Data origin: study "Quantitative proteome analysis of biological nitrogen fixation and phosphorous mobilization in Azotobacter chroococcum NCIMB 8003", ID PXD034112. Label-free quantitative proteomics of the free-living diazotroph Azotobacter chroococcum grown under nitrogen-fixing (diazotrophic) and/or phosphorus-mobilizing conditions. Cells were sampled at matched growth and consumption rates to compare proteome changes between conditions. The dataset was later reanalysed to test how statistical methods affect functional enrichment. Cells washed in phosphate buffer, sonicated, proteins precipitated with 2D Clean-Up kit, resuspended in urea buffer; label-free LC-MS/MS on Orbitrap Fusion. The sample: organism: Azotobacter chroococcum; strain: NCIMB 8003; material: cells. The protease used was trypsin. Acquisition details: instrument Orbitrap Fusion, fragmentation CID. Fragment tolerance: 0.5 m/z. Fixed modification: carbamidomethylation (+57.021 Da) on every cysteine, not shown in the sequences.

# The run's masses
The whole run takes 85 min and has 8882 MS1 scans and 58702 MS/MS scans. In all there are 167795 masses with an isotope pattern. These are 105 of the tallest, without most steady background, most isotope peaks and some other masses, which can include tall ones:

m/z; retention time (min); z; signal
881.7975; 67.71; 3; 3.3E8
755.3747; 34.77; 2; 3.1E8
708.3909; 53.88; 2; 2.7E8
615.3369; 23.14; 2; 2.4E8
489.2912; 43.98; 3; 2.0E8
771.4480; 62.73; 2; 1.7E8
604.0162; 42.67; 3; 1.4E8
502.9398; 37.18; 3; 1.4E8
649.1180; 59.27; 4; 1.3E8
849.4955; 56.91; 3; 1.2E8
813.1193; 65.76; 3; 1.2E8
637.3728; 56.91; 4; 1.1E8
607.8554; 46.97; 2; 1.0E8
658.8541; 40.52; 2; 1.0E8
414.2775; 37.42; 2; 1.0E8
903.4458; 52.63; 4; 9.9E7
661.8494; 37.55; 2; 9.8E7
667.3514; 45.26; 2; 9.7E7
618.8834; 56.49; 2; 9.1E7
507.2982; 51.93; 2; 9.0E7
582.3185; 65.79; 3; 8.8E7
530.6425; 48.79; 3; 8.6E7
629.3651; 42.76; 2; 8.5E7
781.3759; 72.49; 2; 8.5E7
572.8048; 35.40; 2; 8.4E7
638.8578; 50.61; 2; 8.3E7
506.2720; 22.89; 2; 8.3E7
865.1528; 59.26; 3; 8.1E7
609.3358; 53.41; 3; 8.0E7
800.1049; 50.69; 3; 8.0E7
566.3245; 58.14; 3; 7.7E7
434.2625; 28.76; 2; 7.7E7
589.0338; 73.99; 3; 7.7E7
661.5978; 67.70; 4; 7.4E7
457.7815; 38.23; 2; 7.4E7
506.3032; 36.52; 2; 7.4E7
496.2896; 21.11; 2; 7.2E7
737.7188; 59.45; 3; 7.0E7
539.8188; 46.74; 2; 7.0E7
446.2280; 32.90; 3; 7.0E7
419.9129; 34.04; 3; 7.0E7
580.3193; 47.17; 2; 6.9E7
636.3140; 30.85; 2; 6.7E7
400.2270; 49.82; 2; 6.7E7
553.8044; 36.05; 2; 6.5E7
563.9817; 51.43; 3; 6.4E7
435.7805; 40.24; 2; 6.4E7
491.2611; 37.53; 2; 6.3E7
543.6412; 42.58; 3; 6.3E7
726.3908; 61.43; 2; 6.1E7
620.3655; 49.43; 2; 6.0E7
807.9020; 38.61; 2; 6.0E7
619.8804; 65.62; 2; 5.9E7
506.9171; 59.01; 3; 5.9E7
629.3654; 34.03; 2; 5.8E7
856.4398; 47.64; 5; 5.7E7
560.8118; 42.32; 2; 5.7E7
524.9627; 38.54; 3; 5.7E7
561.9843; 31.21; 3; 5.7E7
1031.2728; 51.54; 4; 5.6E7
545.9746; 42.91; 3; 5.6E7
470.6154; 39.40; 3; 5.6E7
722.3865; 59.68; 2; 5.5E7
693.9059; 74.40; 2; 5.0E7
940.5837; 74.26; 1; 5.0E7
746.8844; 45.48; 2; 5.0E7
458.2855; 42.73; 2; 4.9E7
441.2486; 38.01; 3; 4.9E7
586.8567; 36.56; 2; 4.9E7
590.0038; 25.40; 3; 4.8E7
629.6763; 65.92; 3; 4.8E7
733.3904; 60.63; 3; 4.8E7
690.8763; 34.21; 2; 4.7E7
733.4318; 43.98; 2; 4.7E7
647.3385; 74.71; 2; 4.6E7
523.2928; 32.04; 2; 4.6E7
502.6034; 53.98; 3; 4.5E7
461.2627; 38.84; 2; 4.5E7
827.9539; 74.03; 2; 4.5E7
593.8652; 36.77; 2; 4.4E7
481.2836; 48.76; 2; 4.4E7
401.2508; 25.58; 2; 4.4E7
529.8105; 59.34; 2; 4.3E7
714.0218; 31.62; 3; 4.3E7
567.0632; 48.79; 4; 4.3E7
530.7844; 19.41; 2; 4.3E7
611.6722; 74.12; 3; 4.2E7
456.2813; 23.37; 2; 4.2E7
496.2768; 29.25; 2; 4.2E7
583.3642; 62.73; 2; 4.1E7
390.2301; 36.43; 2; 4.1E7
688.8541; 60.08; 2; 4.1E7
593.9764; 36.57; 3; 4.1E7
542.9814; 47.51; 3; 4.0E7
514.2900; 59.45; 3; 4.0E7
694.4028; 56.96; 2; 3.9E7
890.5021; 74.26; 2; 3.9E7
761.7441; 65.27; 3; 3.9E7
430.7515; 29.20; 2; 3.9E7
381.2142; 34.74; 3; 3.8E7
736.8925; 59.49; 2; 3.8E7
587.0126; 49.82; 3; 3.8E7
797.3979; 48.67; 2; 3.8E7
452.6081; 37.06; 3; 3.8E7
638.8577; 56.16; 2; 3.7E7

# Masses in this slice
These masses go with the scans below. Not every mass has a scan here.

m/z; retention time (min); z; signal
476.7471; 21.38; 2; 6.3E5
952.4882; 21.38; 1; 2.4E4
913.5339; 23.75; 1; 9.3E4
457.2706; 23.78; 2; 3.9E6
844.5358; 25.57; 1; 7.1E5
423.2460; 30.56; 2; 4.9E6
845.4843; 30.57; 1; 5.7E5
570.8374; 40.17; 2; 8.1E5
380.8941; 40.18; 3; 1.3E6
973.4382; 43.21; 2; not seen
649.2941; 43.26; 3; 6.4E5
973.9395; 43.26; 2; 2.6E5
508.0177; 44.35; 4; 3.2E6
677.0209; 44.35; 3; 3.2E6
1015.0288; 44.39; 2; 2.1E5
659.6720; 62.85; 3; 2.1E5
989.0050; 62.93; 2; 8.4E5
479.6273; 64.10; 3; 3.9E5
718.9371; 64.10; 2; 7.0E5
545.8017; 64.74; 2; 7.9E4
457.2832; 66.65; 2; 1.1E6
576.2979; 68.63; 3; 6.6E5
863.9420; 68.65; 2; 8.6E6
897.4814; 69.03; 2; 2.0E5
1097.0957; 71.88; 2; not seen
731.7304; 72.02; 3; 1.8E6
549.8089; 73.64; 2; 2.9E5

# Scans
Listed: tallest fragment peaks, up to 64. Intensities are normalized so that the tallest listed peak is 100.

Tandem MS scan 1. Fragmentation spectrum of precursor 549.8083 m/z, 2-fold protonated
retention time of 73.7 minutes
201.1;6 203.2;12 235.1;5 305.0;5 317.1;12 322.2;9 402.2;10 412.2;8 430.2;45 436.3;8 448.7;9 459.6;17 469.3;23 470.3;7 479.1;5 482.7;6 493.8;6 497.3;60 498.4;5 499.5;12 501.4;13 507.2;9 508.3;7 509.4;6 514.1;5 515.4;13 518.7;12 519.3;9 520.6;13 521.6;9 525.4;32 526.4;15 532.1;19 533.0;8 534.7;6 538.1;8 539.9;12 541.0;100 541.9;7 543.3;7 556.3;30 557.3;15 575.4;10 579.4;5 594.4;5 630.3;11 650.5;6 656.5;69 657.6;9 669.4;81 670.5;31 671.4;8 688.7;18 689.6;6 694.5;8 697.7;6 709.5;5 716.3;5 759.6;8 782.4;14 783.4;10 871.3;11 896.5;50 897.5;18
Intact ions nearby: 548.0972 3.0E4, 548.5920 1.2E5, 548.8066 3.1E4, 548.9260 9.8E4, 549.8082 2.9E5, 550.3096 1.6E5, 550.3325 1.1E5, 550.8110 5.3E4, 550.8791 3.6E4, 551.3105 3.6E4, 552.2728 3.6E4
Annotated peaks:
m/z 541.0: prec-H2O++
m/z 669.4: y5
m/z 896.5: y7
m/z 430.2: b4
m/z 525.4: b5-H2O
m/z 670.5: y5 M+1
m/z 556.3: y4
m/z 469.3: y3
m/z 897.5: y7 M+1
m/z 782.4: y6
m/z 515.4: a5
m/z 203.2: b2
m/z 499.5: y8++
m/z 317.1: b3
m/z 630.3: b6
m/z 448.7: y7++
m/z 322.2: y2
m/z 412.2: b4-H2O
m/z 759.6: b7-H2O
m/z 470.3: y3 M+1
m/z 543.3: b5
Best match: TTNLLSFFR
Reliability: firm, 99%

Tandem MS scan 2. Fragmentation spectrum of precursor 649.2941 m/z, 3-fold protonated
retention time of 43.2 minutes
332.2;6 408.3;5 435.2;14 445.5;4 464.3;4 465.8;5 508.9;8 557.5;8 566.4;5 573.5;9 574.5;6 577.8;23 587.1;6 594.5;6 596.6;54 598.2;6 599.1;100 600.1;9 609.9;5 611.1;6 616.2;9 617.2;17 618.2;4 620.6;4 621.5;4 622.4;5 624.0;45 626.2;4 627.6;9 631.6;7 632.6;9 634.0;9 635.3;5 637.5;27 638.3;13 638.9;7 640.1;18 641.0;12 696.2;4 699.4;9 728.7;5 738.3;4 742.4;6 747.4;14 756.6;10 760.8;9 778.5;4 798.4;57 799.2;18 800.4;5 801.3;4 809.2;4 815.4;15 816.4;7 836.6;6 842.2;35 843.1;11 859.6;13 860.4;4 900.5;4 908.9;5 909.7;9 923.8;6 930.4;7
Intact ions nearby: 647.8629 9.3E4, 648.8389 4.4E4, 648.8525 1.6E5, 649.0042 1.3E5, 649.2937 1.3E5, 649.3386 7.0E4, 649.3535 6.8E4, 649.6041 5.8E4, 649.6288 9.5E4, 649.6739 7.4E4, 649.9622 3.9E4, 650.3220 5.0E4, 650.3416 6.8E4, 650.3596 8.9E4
Annotated peaks:
m/z 624.0: y10++
m/z 637.5: b11-H2O++ or y5-H2O
m/z 815.4: y6
m/z 435.2: y3
m/z 747.4: y12++ or b13-H2O++
m/z 756.6: b13++
m/z 699.4: b6
m/z 557.5: b10-H2O++
m/z 508.9: b9++
m/z 816.4: y6 M+1
m/z 930.4: y7
m/z 598.2: y4
m/z 566.4: b10++
m/z 900.5: b15++
Best match: THITVFTDTDCGYCQK
Reliability: firm, 99%

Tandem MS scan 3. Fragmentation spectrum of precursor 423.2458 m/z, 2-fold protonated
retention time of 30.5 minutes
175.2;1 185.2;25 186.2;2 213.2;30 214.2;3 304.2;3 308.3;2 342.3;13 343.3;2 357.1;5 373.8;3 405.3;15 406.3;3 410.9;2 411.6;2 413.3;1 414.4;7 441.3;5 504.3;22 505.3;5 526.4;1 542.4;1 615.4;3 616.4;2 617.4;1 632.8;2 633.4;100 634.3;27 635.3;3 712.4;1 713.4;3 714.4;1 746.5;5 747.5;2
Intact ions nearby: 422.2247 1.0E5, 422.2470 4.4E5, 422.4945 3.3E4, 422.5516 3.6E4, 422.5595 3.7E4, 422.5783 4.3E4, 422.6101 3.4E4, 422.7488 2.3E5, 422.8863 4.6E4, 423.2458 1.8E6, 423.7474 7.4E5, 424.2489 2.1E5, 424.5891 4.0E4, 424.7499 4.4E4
Annotated peaks:
m/z 633.4: y5
m/z 213.2: b2
m/z 634.3: y5 M+1
m/z 185.2: a2
m/z 504.3: y4
m/z 405.3: y3
m/z 342.3: b3
m/z 414.4: prec-H2O++
m/z 505.3: y4 M+1
m/z 441.3: b4
m/z 746.5: y6
m/z 373.8: y6++
m/z 615.4: y5-H2O
m/z 304.2: y2
m/z 406.3: y3 M+1
m/z 747.5: y6 M+1
m/z 542.4: b5
Best match: VLEVTER
Reliability: firm, 99%

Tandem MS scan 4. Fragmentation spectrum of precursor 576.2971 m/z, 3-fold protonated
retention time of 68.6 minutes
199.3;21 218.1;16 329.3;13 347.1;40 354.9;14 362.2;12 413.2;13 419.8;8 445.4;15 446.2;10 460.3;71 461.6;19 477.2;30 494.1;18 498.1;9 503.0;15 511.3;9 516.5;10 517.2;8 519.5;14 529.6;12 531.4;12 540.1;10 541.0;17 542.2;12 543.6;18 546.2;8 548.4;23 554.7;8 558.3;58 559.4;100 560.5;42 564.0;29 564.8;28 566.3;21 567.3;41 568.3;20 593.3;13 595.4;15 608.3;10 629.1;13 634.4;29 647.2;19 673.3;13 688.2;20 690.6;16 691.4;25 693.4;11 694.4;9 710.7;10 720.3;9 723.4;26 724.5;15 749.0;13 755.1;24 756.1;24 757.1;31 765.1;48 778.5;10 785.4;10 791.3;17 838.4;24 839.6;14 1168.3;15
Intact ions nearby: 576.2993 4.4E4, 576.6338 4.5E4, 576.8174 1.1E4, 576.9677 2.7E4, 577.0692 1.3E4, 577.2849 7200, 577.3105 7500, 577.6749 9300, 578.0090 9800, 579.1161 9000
Annotated peaks:
m/z 559.4: y5
m/z 460.3: y4
m/z 558.3: b5-H2O
m/z 765.1: y13++
m/z 560.5: y5 M+1
m/z 567.3: y10-H2O++
m/z 347.1: y3
m/z 477.2: b4
m/z 634.4: b11++
m/z 723.4: b6
m/z 838.4: b7
m/z 199.3: b2
m/z 218.1: y2
m/z 445.4: y8++
m/z 724.5: b6 M+1
m/z 503.0: y9++
m/z 839.6: b7 M+1
m/z 362.2: b3
m/z 785.4: y7-NH3
m/z 511.3: b9-H2O++
m/z 419.8: b7++
Best match: VVYDVFDSNEVLEAK
Reliability: firm, 99%

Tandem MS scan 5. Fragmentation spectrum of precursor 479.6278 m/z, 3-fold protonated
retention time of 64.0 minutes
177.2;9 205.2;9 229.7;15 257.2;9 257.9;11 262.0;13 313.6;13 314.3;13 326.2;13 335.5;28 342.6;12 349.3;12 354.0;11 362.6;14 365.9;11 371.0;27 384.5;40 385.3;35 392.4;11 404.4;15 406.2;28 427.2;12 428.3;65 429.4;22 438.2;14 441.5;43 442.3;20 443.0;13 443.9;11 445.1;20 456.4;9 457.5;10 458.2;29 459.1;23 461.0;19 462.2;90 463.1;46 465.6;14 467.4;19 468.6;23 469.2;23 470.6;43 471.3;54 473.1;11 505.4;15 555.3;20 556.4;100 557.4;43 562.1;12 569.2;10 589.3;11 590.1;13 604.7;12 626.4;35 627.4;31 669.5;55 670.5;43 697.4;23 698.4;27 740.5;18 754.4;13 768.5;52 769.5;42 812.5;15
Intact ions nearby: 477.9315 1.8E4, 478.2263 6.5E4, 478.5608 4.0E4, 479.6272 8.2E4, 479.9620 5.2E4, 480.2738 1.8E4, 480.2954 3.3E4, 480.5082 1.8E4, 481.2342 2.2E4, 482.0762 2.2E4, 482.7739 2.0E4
Annotated peaks:
m/z 556.4: y5
m/z 428.3: y4
m/z 669.5: y6
m/z 768.5: b8
m/z 557.4: y5 M+1
m/z 441.5: b9++ or y9++
m/z 384.5: b8++
m/z 626.4: b6
m/z 406.2: y8++
m/z 371.0: y7++
m/z 697.4: b7
m/z 429.4: y4 M+1
m/z 555.3: b5
m/z 442.3: b4
m/z 740.5: y7
m/z 505.4: b10++
m/z 349.3: b7++
Best match: LAEQLAAAIQPLAK
Reliability: firm, 99%

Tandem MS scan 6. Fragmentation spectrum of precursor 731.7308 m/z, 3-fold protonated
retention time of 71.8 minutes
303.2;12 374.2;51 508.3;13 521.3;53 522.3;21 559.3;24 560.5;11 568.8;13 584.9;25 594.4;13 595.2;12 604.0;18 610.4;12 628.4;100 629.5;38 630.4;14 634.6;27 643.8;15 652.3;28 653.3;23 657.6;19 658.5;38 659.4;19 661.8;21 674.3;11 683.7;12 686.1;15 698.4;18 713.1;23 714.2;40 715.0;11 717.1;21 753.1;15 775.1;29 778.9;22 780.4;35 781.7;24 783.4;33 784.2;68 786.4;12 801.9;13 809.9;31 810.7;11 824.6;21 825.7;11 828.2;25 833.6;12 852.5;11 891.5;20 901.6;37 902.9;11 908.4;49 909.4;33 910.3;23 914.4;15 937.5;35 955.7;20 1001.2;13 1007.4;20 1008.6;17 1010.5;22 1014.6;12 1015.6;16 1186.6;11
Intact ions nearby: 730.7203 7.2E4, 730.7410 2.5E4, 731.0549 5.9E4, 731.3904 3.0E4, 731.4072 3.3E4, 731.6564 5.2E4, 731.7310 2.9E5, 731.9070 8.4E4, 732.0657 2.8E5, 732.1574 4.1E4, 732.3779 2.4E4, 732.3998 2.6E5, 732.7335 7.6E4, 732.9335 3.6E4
Annotated peaks:
m/z 628.4: b6
m/z 521.3: y4
m/z 374.2: y3
m/z 908.4: y7
m/z 629.5: b6 M+1
m/z 901.6: b16-H2O++
m/z 780.4: y6
m/z 783.4: y13++
m/z 909.4: y7 M+1
m/z 652.3: y5
m/z 584.9: b11-H2O++
m/z 522.3: y4 M+1
m/z 824.6: b8
m/z 1007.4: y8
m/z 604.0: y10++
m/z 698.4: b13-H2O++
m/z 1001.2: b18-H2O++
m/z 303.2: y2
m/z 610.4: b6-H2O
m/z 1186.6: b11
m/z 825.7: b8 M+1
Best match: ADKLTVPVYAQVQQMFAQR
Reliability: firm, 99%

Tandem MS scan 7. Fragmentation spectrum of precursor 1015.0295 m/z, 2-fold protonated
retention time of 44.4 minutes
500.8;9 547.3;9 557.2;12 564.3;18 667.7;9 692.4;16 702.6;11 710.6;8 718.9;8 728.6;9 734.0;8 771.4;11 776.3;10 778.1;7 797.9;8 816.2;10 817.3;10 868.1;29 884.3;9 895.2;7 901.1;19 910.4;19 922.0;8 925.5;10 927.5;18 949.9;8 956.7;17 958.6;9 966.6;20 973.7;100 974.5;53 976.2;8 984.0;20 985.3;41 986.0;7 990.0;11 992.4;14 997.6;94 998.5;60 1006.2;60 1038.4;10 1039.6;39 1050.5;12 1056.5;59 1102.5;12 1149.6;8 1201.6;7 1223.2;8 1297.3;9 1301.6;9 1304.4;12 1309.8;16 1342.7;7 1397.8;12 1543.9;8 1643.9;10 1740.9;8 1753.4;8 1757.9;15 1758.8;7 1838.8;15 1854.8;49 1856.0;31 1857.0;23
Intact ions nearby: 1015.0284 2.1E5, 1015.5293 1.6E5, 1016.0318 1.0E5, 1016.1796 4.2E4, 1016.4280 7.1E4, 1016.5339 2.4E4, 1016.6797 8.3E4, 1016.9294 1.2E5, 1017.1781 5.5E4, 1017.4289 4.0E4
Annotated peaks:
m/z 973.7: y8
m/z 1006.2: prec-H2O++
m/z 1056.5: b11
m/z 974.5: y8 M+1
m/z 1854.8: b18
m/z 1856.0: b18 M+1
m/z 910.4: b10-NH3
m/z 927.5: b10
m/z 564.3: y4
m/z 692.4: y5
m/z 1757.9: y17
m/z 557.2: b6
m/z 1102.5: y9
m/z 771.4: a9
m/z 1643.9: y16
m/z 1038.4: b11-H2O
m/z 547.3: y4-NH3
m/z 1301.6: y11
m/z 1740.9: y17-NH3
m/z 1758.8: y17 M+1
Best match: RDNGGGNGAKEPALQLFER
Reliability: firm, 99%

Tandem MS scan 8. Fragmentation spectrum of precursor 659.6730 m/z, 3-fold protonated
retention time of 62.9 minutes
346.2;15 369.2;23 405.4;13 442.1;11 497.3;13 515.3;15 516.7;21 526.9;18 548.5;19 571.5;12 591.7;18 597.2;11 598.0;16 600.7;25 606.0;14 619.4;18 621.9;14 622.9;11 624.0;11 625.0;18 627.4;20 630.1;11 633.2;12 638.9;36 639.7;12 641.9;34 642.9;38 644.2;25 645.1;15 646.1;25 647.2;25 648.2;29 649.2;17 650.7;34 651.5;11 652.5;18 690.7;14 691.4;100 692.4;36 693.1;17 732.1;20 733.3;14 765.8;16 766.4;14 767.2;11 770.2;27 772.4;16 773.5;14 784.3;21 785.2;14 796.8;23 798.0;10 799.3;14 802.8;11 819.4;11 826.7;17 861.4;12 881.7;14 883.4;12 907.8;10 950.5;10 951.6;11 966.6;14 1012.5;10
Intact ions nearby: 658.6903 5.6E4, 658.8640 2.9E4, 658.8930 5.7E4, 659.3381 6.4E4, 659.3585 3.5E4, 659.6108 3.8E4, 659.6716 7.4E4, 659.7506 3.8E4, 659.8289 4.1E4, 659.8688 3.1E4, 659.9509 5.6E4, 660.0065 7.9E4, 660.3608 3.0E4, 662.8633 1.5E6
Annotated peaks:
m/z 691.4: y7
m/z 784.3: b7
m/z 732.1: y14++
m/z 515.3: b4
m/z 966.6: y9
m/z 497.3: b4-H2O or b9-H2O++
m/z 883.4: b8
m/z 819.4: y8
m/z 597.2: y11++
Best match: YTSYPTAVQFQPGVGSFK
Reliability: good, 90%

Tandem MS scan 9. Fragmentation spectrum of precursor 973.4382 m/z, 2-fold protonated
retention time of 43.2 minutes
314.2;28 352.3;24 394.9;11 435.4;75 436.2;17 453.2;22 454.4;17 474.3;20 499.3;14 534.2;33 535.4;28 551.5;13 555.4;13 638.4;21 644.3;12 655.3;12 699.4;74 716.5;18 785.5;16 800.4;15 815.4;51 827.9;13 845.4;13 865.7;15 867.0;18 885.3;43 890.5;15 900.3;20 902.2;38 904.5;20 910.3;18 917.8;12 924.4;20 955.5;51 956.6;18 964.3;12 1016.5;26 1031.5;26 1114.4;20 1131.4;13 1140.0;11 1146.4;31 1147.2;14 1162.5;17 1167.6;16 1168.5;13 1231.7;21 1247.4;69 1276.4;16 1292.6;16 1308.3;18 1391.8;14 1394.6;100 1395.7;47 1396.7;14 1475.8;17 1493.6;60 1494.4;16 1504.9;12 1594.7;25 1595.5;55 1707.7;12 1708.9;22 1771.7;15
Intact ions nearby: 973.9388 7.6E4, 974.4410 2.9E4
The same neutral mass as scan 2, at another charge and at about the same time. Shared peaks include that scan's b6, y3 and y6.
Annotated peaks:
m/z 1394.6: y11
m/z 435.4: y3
m/z 699.4: b6
m/z 1247.4: y10
m/z 1493.6: y12
m/z 815.4: y6
m/z 1395.7: y11 M+1
m/z 534.2: b5-H2O
m/z 1146.4: y9
m/z 1016.5: b9
m/z 1031.5: y8
m/z 1594.7: y13
m/z 352.3: b3
m/z 453.2: b4
m/z 638.4: y5-NH3
m/z 436.2: y3 M+1
m/z 1494.4: y12 M+1
m/z 800.4: b7
m/z 1131.4: b10
m/z 1707.7: y14
m/z 964.3: prec-H2O++
m/z 655.3: y5
Best match: THITVFTDTDCGYCQK
Reliability: firm, 99%

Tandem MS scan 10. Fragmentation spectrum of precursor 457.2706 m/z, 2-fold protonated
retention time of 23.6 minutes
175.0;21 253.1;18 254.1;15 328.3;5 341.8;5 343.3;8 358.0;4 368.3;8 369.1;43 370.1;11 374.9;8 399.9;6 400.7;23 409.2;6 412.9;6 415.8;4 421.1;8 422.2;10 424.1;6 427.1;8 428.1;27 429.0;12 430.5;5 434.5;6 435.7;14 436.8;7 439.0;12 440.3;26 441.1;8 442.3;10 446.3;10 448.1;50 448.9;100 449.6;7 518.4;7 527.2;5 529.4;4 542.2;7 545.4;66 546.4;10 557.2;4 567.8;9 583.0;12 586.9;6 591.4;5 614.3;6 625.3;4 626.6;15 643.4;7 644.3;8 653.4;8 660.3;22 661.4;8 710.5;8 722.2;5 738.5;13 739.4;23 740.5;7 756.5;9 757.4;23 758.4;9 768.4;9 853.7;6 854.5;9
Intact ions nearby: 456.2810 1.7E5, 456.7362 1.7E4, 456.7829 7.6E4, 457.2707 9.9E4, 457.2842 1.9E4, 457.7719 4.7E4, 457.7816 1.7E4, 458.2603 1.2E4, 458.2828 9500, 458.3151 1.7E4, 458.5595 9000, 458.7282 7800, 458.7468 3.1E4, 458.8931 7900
Annotated peaks:
m/z 545.4: y5
m/z 448.1: prec-H2O++
m/z 369.1: b3
m/z 739.4: b7
m/z 757.4: y7
m/z 660.3: y6
m/z 175.0: y1
m/z 370.1: b3 M+1
m/z 546.4: y5 M+1
m/z 758.4: y7 M+1
m/z 661.4: y6 M+1
m/z 643.4: y6-NH3
m/z 409.2: b4-NH3
Best match: RPDGSIIR
Reliability: firm, 98%

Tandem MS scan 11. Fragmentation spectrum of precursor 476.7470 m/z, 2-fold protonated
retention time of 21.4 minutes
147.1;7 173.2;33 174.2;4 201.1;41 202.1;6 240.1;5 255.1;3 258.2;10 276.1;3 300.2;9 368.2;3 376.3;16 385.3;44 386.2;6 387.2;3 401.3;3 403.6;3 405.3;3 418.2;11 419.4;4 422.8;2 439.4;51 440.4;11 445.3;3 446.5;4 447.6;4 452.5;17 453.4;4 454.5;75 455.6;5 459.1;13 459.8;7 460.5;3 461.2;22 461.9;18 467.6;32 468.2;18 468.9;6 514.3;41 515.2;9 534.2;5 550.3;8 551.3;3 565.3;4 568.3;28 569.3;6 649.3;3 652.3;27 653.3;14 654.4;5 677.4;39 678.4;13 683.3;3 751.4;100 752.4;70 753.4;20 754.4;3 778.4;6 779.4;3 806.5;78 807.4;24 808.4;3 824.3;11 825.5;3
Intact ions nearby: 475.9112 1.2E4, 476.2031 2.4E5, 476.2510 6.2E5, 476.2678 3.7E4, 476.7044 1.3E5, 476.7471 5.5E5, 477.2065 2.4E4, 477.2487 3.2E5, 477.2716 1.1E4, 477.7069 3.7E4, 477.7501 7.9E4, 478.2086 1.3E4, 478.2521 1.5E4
Annotated peaks:
m/z 806.5: b6
m/z 439.4: y3
m/z 385.3: b3
m/z 514.3: b4
m/z 677.4: b5
m/z 467.6: prec-H2O++
m/z 568.3: y4
m/z 807.4: b6 M+1
m/z 678.4: b5 M+1
m/z 440.4: y3 M+1
m/z 258.2: y2-H2O
m/z 515.2: b4 M+1
m/z 550.3: y4-H2O
m/z 147.1: y1
m/z 569.3: y4 M+1
m/z 386.2: b3 M+1
m/z 368.2: b3-NH3
m/z 683.3: y5
m/z 649.3: a5
Best match: RLDEYEK
Reliability: firm, 99%

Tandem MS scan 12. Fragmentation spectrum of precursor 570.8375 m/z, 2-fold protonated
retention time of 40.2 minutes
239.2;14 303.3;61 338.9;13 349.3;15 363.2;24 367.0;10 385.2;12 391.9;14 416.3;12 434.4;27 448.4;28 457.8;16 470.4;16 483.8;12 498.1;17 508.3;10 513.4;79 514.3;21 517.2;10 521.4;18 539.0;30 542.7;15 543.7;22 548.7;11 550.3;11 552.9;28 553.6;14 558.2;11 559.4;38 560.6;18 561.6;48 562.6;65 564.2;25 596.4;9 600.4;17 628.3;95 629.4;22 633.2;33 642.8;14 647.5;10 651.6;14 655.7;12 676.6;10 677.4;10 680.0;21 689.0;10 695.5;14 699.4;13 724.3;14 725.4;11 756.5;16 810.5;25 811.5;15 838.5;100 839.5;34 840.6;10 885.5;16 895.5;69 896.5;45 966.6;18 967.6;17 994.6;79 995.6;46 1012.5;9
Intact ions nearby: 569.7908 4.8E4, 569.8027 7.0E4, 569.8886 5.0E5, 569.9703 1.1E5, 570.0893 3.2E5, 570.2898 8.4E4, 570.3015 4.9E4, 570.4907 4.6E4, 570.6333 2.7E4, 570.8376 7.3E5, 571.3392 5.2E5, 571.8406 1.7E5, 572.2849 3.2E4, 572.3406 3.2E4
Annotated peaks:
m/z 838.5: b7
m/z 628.3: b5
m/z 513.4: y5
m/z 994.6: b9
m/z 895.5: b8
m/z 303.3: y3
m/z 561.6: prec-H2O++
m/z 995.6: b9 M+1
m/z 896.5: b8 M+1
m/z 839.5: b7 M+1
m/z 629.4: b5 M+1
m/z 514.3: y5 M+1
m/z 521.4: y9++
m/z 885.5: y8
m/z 756.5: y7
m/z 239.2: b2-NH3
m/z 699.4: y6
m/z 416.3: y4
m/z 385.2: b3
Best match: VREGWPIGVK
Reliability: firm, 99%

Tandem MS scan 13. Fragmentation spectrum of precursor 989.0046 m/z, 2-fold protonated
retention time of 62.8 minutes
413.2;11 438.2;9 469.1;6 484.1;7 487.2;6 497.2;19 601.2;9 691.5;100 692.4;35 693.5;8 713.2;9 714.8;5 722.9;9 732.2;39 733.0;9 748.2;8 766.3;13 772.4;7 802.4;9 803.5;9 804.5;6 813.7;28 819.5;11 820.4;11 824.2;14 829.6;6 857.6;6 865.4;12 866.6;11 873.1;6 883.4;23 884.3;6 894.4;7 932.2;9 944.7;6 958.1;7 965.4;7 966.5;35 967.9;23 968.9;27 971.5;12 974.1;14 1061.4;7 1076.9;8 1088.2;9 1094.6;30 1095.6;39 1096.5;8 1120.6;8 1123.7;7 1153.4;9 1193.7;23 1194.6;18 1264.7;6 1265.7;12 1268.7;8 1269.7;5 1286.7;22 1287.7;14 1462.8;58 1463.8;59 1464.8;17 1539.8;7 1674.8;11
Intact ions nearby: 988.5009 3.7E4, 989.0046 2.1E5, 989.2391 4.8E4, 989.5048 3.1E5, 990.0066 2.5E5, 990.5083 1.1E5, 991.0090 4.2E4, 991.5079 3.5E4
Same neutral mass as scan 8, at another charge and at about the same time. Recurring here: that scan's b8, y7, y8, y9 and y14++.
Annotated peaks:
m/z 691.5: y7
m/z 1463.8: y14 M+1
m/z 1462.8: y14
m/z 732.2: y14++
m/z 692.4: y7 M+1
m/z 966.5: y9
m/z 1094.6: y10
m/z 813.7: y15++
m/z 1193.7: y11
m/z 883.4: b8
m/z 1286.7: b11
m/z 497.2: b4-H2O
m/z 1194.6: y11 M+1
m/z 1287.7: b11 M+1
m/z 766.3: b7-H2O
m/z 865.4: b8-H2O
m/z 819.5: y8
m/z 438.2: y4
m/z 722.9: y14-H2O++
m/z 802.4: y8-NH3
m/z 1268.7: b11-H2O
m/z 1539.8: b14
m/z 1264.7: y12
m/z 487.2: a4
m/z 884.3: b8 M+1
Best match: YTSYPTAVQFQPGVGSFK
Reliability: firm, 99%

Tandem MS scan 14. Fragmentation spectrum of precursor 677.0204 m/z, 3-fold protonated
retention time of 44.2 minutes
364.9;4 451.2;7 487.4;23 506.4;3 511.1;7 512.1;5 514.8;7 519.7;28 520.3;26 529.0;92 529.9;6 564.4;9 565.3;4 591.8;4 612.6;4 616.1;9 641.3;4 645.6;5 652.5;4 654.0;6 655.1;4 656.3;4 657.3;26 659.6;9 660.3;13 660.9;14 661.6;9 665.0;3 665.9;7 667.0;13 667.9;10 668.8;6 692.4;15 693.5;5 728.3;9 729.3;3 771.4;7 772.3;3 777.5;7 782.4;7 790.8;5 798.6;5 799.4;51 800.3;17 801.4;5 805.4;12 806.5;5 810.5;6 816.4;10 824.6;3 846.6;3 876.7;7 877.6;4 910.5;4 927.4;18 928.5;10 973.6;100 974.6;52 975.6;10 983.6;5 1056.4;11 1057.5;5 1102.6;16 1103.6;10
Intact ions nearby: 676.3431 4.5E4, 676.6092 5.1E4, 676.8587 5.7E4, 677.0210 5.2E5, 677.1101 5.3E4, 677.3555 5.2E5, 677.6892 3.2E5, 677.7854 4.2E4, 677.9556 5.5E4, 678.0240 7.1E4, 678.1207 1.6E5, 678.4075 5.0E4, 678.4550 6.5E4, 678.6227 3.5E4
The same neutral mass as scan 7, in a different charge state and at about the same time. The peaks in common include scan 7's b10, b11, y4, y5, y8 and y9.
Annotated peaks:
m/z 973.6: y8
m/z 529.0: b11++
m/z 974.6: y8 M+1
m/z 799.4: b9
m/z 519.7: b11-H2O++
m/z 487.4: y8++
m/z 927.4: b10
m/z 800.3: b9 M+1
m/z 1102.6: y9
m/z 692.4: y5
m/z 660.3: b14-H2O++
m/z 805.4: y6
m/z 1056.4: b11
m/z 1103.6: y9 M+1
m/z 928.5: b10 M+1
m/z 728.3: b8
m/z 616.1: y10++
m/z 564.4: y4
m/z 451.2: y3
m/z 1057.5: b11 M+1
m/z 693.5: y5 M+1
m/z 806.5: y6 M+1
m/z 565.3: y4 M+1
m/z 729.3: b8 M+1
Best match: RDNGGGNGAKEPALQLFER
Reliability: firm, 99%

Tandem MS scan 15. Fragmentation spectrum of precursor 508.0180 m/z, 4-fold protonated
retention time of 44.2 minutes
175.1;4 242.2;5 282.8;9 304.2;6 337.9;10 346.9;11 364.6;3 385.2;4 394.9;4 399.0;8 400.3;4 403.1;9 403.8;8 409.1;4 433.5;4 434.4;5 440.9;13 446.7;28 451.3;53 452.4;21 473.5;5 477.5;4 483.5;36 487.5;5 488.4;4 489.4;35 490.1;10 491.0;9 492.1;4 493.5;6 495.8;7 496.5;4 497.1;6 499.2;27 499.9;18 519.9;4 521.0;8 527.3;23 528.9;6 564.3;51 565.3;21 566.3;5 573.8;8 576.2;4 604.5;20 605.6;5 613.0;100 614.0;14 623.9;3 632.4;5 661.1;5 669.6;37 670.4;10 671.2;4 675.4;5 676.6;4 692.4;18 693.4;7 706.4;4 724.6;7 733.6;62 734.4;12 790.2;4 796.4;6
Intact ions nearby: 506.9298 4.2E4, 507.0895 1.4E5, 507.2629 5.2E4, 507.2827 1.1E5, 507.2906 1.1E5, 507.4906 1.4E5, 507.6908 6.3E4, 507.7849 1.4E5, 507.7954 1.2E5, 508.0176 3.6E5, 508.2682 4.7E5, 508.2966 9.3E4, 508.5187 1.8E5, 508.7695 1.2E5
The same neutral mass as scan 14, in a different charge state and at about the same time. Shared peaks include that scan's y3, y4 and y5.
Annotated peaks:
m/z 613.0: b13++
m/z 733.6: b15++
m/z 451.3: y3
m/z 564.3: y4
m/z 669.6: b14++
m/z 489.4: b15+++
m/z 446.7: b14+++
m/z 527.3: b16+++
m/z 565.3: y4 M+1
m/z 452.4: y3 M+1
m/z 692.4: y5
m/z 346.9: y5++ or b11-H2O+++
m/z 282.8: y4++
m/z 693.4: y5 M+1
m/z 304.2: y2
m/z 400.3: b9++
m/z 175.1: y1
Best match: RDNGGGNGAKEPALQLFER
Reliability: firm, 99%

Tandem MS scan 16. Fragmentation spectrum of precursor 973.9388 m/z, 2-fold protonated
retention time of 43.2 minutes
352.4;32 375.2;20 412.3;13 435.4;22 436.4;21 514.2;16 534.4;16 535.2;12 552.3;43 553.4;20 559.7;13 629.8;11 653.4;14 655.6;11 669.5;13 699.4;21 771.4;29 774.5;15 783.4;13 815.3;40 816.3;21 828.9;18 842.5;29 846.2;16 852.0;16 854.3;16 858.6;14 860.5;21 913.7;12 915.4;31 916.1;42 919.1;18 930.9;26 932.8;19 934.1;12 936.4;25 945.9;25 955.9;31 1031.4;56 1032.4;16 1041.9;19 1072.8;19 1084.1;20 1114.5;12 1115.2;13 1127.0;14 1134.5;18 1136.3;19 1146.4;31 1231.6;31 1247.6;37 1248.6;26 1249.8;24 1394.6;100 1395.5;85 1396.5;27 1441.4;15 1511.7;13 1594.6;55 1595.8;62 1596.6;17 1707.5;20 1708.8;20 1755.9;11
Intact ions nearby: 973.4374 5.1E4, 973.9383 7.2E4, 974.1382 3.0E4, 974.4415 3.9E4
Annotated peaks:
m/z 1394.6: y11
m/z 1395.5: y11 M+1
m/z 1595.8: y13 M+1
m/z 1031.4: y8
m/z 1594.6: y13
m/z 552.3: b5
m/z 815.3: y6
m/z 1247.6: y10
m/z 352.4: b3
m/z 1146.4: y9
m/z 915.4: b8
m/z 1248.6: y10 M+1
m/z 435.4: y3 or b4-H2O
m/z 699.4: b6
m/z 816.3: y6 M+1
m/z 553.4: b5 M+1
m/z 534.4: b5-H2O
m/z 1032.4: y8 M+1
m/z 854.3: y14++
m/z 1511.7: b13
Best match: THITVFTDTDCGYCQK at M+1
Reliability: firm, 99%

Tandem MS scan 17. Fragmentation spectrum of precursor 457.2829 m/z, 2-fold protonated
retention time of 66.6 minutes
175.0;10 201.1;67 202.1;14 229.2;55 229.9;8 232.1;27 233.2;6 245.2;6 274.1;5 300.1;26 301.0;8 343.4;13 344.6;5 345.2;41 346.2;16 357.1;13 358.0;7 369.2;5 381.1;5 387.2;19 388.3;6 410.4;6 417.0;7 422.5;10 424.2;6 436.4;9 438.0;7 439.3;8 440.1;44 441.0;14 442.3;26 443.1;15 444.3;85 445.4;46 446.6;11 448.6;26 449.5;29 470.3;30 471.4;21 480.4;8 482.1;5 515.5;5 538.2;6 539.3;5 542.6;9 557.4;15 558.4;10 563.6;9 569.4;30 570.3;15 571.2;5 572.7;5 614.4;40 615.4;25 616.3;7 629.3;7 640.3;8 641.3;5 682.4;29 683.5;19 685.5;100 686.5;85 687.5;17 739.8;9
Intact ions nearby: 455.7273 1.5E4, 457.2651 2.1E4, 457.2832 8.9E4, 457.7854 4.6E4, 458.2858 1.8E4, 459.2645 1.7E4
Annotated peaks:
m/z 685.5: y7
m/z 444.3: y4
m/z 201.1: a2
m/z 229.2: b2
m/z 345.2: y3
m/z 614.4: y6
m/z 569.4: b6
m/z 470.3: b5
m/z 682.4: b7
m/z 232.1: y2
m/z 442.3: a5
m/z 300.1: b3
m/z 570.3: b6 M+1
m/z 557.4: y5
m/z 343.4: y7++
m/z 357.1: b4
m/z 175.0: y1
Best match: DIAGLVLGR
Reliability: firm, 99%

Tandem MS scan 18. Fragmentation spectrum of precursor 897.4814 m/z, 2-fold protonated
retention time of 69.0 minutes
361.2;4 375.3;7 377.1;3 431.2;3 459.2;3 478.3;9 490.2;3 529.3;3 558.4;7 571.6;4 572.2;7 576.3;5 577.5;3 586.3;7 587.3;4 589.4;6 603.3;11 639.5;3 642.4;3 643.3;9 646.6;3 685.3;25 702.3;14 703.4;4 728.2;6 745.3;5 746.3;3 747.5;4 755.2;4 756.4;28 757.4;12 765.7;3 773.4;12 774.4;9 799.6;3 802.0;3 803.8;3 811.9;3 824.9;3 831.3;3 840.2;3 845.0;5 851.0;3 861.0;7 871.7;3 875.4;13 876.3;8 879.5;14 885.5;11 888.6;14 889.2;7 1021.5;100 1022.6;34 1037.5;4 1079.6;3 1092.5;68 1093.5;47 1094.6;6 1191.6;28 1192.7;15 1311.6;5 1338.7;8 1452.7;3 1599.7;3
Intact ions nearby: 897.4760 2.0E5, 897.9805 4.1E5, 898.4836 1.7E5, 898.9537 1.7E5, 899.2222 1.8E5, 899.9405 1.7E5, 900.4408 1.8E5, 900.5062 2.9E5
Annotated peaks:
m/z 1021.5: y9
m/z 1092.5: y10
m/z 1093.5: y10 M+1
m/z 1022.6: y9 M+1
m/z 1191.6: y11
m/z 756.4: b7-NH3
m/z 685.3: b6-NH3
m/z 1192.7: y11 M+1
m/z 888.6: prec-H2O++
m/z 702.3: b6
m/z 757.4: b7-NH3 M+1
m/z 773.4: b7
m/z 603.3: b5
m/z 1338.7: y12
m/z 586.3: b5-NH3
m/z 375.3: y3
m/z 703.4: b6 M+1
m/z 1452.7: y13
Best match: ILDNFVAPYDATVVEK
Reliability: good, 90%

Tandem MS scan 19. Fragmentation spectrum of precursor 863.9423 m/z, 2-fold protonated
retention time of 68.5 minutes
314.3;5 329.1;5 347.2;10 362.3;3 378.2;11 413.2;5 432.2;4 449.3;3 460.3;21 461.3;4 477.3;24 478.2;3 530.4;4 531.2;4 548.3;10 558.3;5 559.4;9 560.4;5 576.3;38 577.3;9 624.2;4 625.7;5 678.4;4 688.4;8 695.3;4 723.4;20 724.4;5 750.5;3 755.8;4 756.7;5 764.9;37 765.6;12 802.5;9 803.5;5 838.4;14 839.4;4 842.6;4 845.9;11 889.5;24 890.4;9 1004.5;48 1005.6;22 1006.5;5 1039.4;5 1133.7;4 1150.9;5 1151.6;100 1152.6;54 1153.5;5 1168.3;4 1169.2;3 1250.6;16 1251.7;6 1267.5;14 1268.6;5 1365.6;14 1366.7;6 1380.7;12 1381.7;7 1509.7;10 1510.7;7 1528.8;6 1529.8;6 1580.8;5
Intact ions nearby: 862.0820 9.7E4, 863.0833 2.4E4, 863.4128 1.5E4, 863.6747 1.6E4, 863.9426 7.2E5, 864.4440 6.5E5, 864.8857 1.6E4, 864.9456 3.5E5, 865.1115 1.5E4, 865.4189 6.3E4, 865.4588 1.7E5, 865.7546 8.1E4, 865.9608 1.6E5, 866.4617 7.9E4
Same neutral mass as scan 4, in a different charge state and at about the same time. The peaks in common include scan 4's b3, b4, b6, b7, y3, y4, y5 and y13++.
Annotated peaks:
m/z 1151.6: y10
m/z 1152.6: y10 M+1
m/z 1004.5: y9
m/z 576.3: b5
m/z 764.9: y13++
m/z 889.5: y8
m/z 477.3: b4
m/z 1005.6: y9 M+1
m/z 460.3: y4
m/z 723.4: b6
m/z 1250.6: y11
m/z 838.4: b7
m/z 1365.6: y12
m/z 1267.5: b11
m/z 1380.7: b12
m/z 347.2: y3
m/z 548.3: a5
m/z 1509.7: b13
m/z 890.4: y8 M+1
m/z 559.4: y5
m/z 577.3: b5 M+1
m/z 802.5: y7
m/z 688.4: y6
m/z 1381.7: b12 M+1
m/z 1251.7: y11 M+1
m/z 1528.8: y13
m/z 1529.8: y13 M+1
m/z 1366.7: y12 M+1
m/z 558.3: b5-H2O
m/z 1039.4: b9
m/z 803.5: y7 M+1
m/z 329.1: y3-H2O
m/z 1580.8: b14
m/z 724.4: b6 M+1
m/z 1268.6: b11 M+1
m/z 839.4: b7 M+1
m/z 461.3: y4 M+1
m/z 695.3: a6
m/z 1133.7: y10-H2O
m/z 449.3: a4
m/z 478.2: b4 M+1
m/z 362.3: b3
Best match: VVYDVFDSNEVLEAK
Reliability: firm, 99%

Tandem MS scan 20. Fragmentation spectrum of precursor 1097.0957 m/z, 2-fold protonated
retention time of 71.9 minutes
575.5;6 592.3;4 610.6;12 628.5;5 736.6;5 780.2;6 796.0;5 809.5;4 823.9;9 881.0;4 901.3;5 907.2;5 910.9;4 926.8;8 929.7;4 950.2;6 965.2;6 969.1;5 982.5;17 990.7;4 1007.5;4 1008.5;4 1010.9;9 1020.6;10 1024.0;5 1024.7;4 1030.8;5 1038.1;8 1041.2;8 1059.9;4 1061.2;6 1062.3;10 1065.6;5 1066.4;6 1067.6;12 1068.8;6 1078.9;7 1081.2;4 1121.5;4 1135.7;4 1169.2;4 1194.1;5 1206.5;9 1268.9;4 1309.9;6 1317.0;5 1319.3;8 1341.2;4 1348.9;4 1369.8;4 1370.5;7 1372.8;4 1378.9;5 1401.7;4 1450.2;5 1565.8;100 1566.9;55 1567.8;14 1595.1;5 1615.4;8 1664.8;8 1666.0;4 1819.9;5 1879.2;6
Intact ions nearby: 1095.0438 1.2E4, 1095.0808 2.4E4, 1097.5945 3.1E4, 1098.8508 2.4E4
The same neutral mass as scan 6, at another charge and at about the same time. Shared peaks include scan 6's b6, y6 and y8.
Annotated peaks:
m/z 1565.8: y13
m/z 1566.9: y13 M+1
m/z 1206.5: y10
m/z 1664.8: y14
m/z 780.2: y6
m/z 628.5: b6
m/z 1819.9: b16
m/z 1369.8: y11
m/z 1007.5: y8
Best match: ADKLTVPVYAQVQQMFAQR
Reliability: firm, 99%

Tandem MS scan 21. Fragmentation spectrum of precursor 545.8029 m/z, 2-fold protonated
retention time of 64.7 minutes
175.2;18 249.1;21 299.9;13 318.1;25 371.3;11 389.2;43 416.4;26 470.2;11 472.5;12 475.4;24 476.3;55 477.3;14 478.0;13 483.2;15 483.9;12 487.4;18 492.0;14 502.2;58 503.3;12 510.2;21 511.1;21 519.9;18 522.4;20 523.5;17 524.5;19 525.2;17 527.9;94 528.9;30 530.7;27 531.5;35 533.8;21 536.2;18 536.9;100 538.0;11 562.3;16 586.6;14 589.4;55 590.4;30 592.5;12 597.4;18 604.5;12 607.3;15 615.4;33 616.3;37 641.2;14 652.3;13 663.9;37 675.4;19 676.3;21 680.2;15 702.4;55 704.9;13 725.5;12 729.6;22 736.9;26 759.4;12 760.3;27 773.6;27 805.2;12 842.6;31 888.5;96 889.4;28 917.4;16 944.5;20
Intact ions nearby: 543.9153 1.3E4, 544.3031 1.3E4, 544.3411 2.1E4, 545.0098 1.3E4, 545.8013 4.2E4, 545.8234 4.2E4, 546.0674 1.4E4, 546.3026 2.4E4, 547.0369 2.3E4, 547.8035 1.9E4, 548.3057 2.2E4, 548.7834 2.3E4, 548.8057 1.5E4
Annotated peaks:
m/z 536.9: prec-H2O++
m/z 888.5: y8
m/z 502.2: b5
m/z 702.4: y6 or b7
m/z 476.3: y4
m/z 589.4: y5
m/z 389.2: b4 or y3
m/z 615.4: b6
m/z 889.4: y8 M+1
m/z 773.6: y7
m/z 318.1: b3
m/z 944.5: b9
m/z 597.4: b6-H2O
m/z 175.2: a2
m/z 477.3: y4 M+1
m/z 503.3: b5 M+1
m/z 371.3: b4-H2O or y3-H2O
Best match: AMDALLSELK
Reliability: firm, 99%

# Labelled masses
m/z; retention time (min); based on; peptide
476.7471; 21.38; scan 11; RLDEYEK
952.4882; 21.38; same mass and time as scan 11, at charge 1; RLDEYEK
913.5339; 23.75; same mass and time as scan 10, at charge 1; RPDGSIIR
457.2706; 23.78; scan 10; RPDGSIIR
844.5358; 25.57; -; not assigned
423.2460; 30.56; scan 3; VLEVTER
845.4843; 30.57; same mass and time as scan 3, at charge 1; VLEVTER
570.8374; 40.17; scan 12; VREGWPIGVK
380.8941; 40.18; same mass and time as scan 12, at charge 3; VREGWPIGVK
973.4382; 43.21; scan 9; THITVFTDTDCGYCQK
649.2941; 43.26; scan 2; THITVFTDTDCGYCQK
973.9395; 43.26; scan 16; THITVFTDTDCGYCQK at M+1
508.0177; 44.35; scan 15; RDNGGGNGAKEPALQLFER
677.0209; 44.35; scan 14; RDNGGGNGAKEPALQLFER
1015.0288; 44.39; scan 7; RDNGGGNGAKEPALQLFER
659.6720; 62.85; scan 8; YTSYPTAVQFQPGVGSFK
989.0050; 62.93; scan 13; YTSYPTAVQFQPGVGSFK
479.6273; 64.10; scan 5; LAEQLAAAIQPLAK
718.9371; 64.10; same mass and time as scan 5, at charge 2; LAEQLAAAIQPLAK
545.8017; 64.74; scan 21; AMDALLSELK
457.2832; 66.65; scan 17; DIAGLVLGR
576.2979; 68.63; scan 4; VVYDVFDSNEVLEAK
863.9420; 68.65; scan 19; VVYDVFDSNEVLEAK
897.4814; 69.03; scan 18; ILDNFVAPYDATVVEK
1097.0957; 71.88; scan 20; ADKLTVPVYAQVQQMFAQR
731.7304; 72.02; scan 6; ADKLTVPVYAQVQQMFAQR
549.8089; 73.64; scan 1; TTNLLSFFR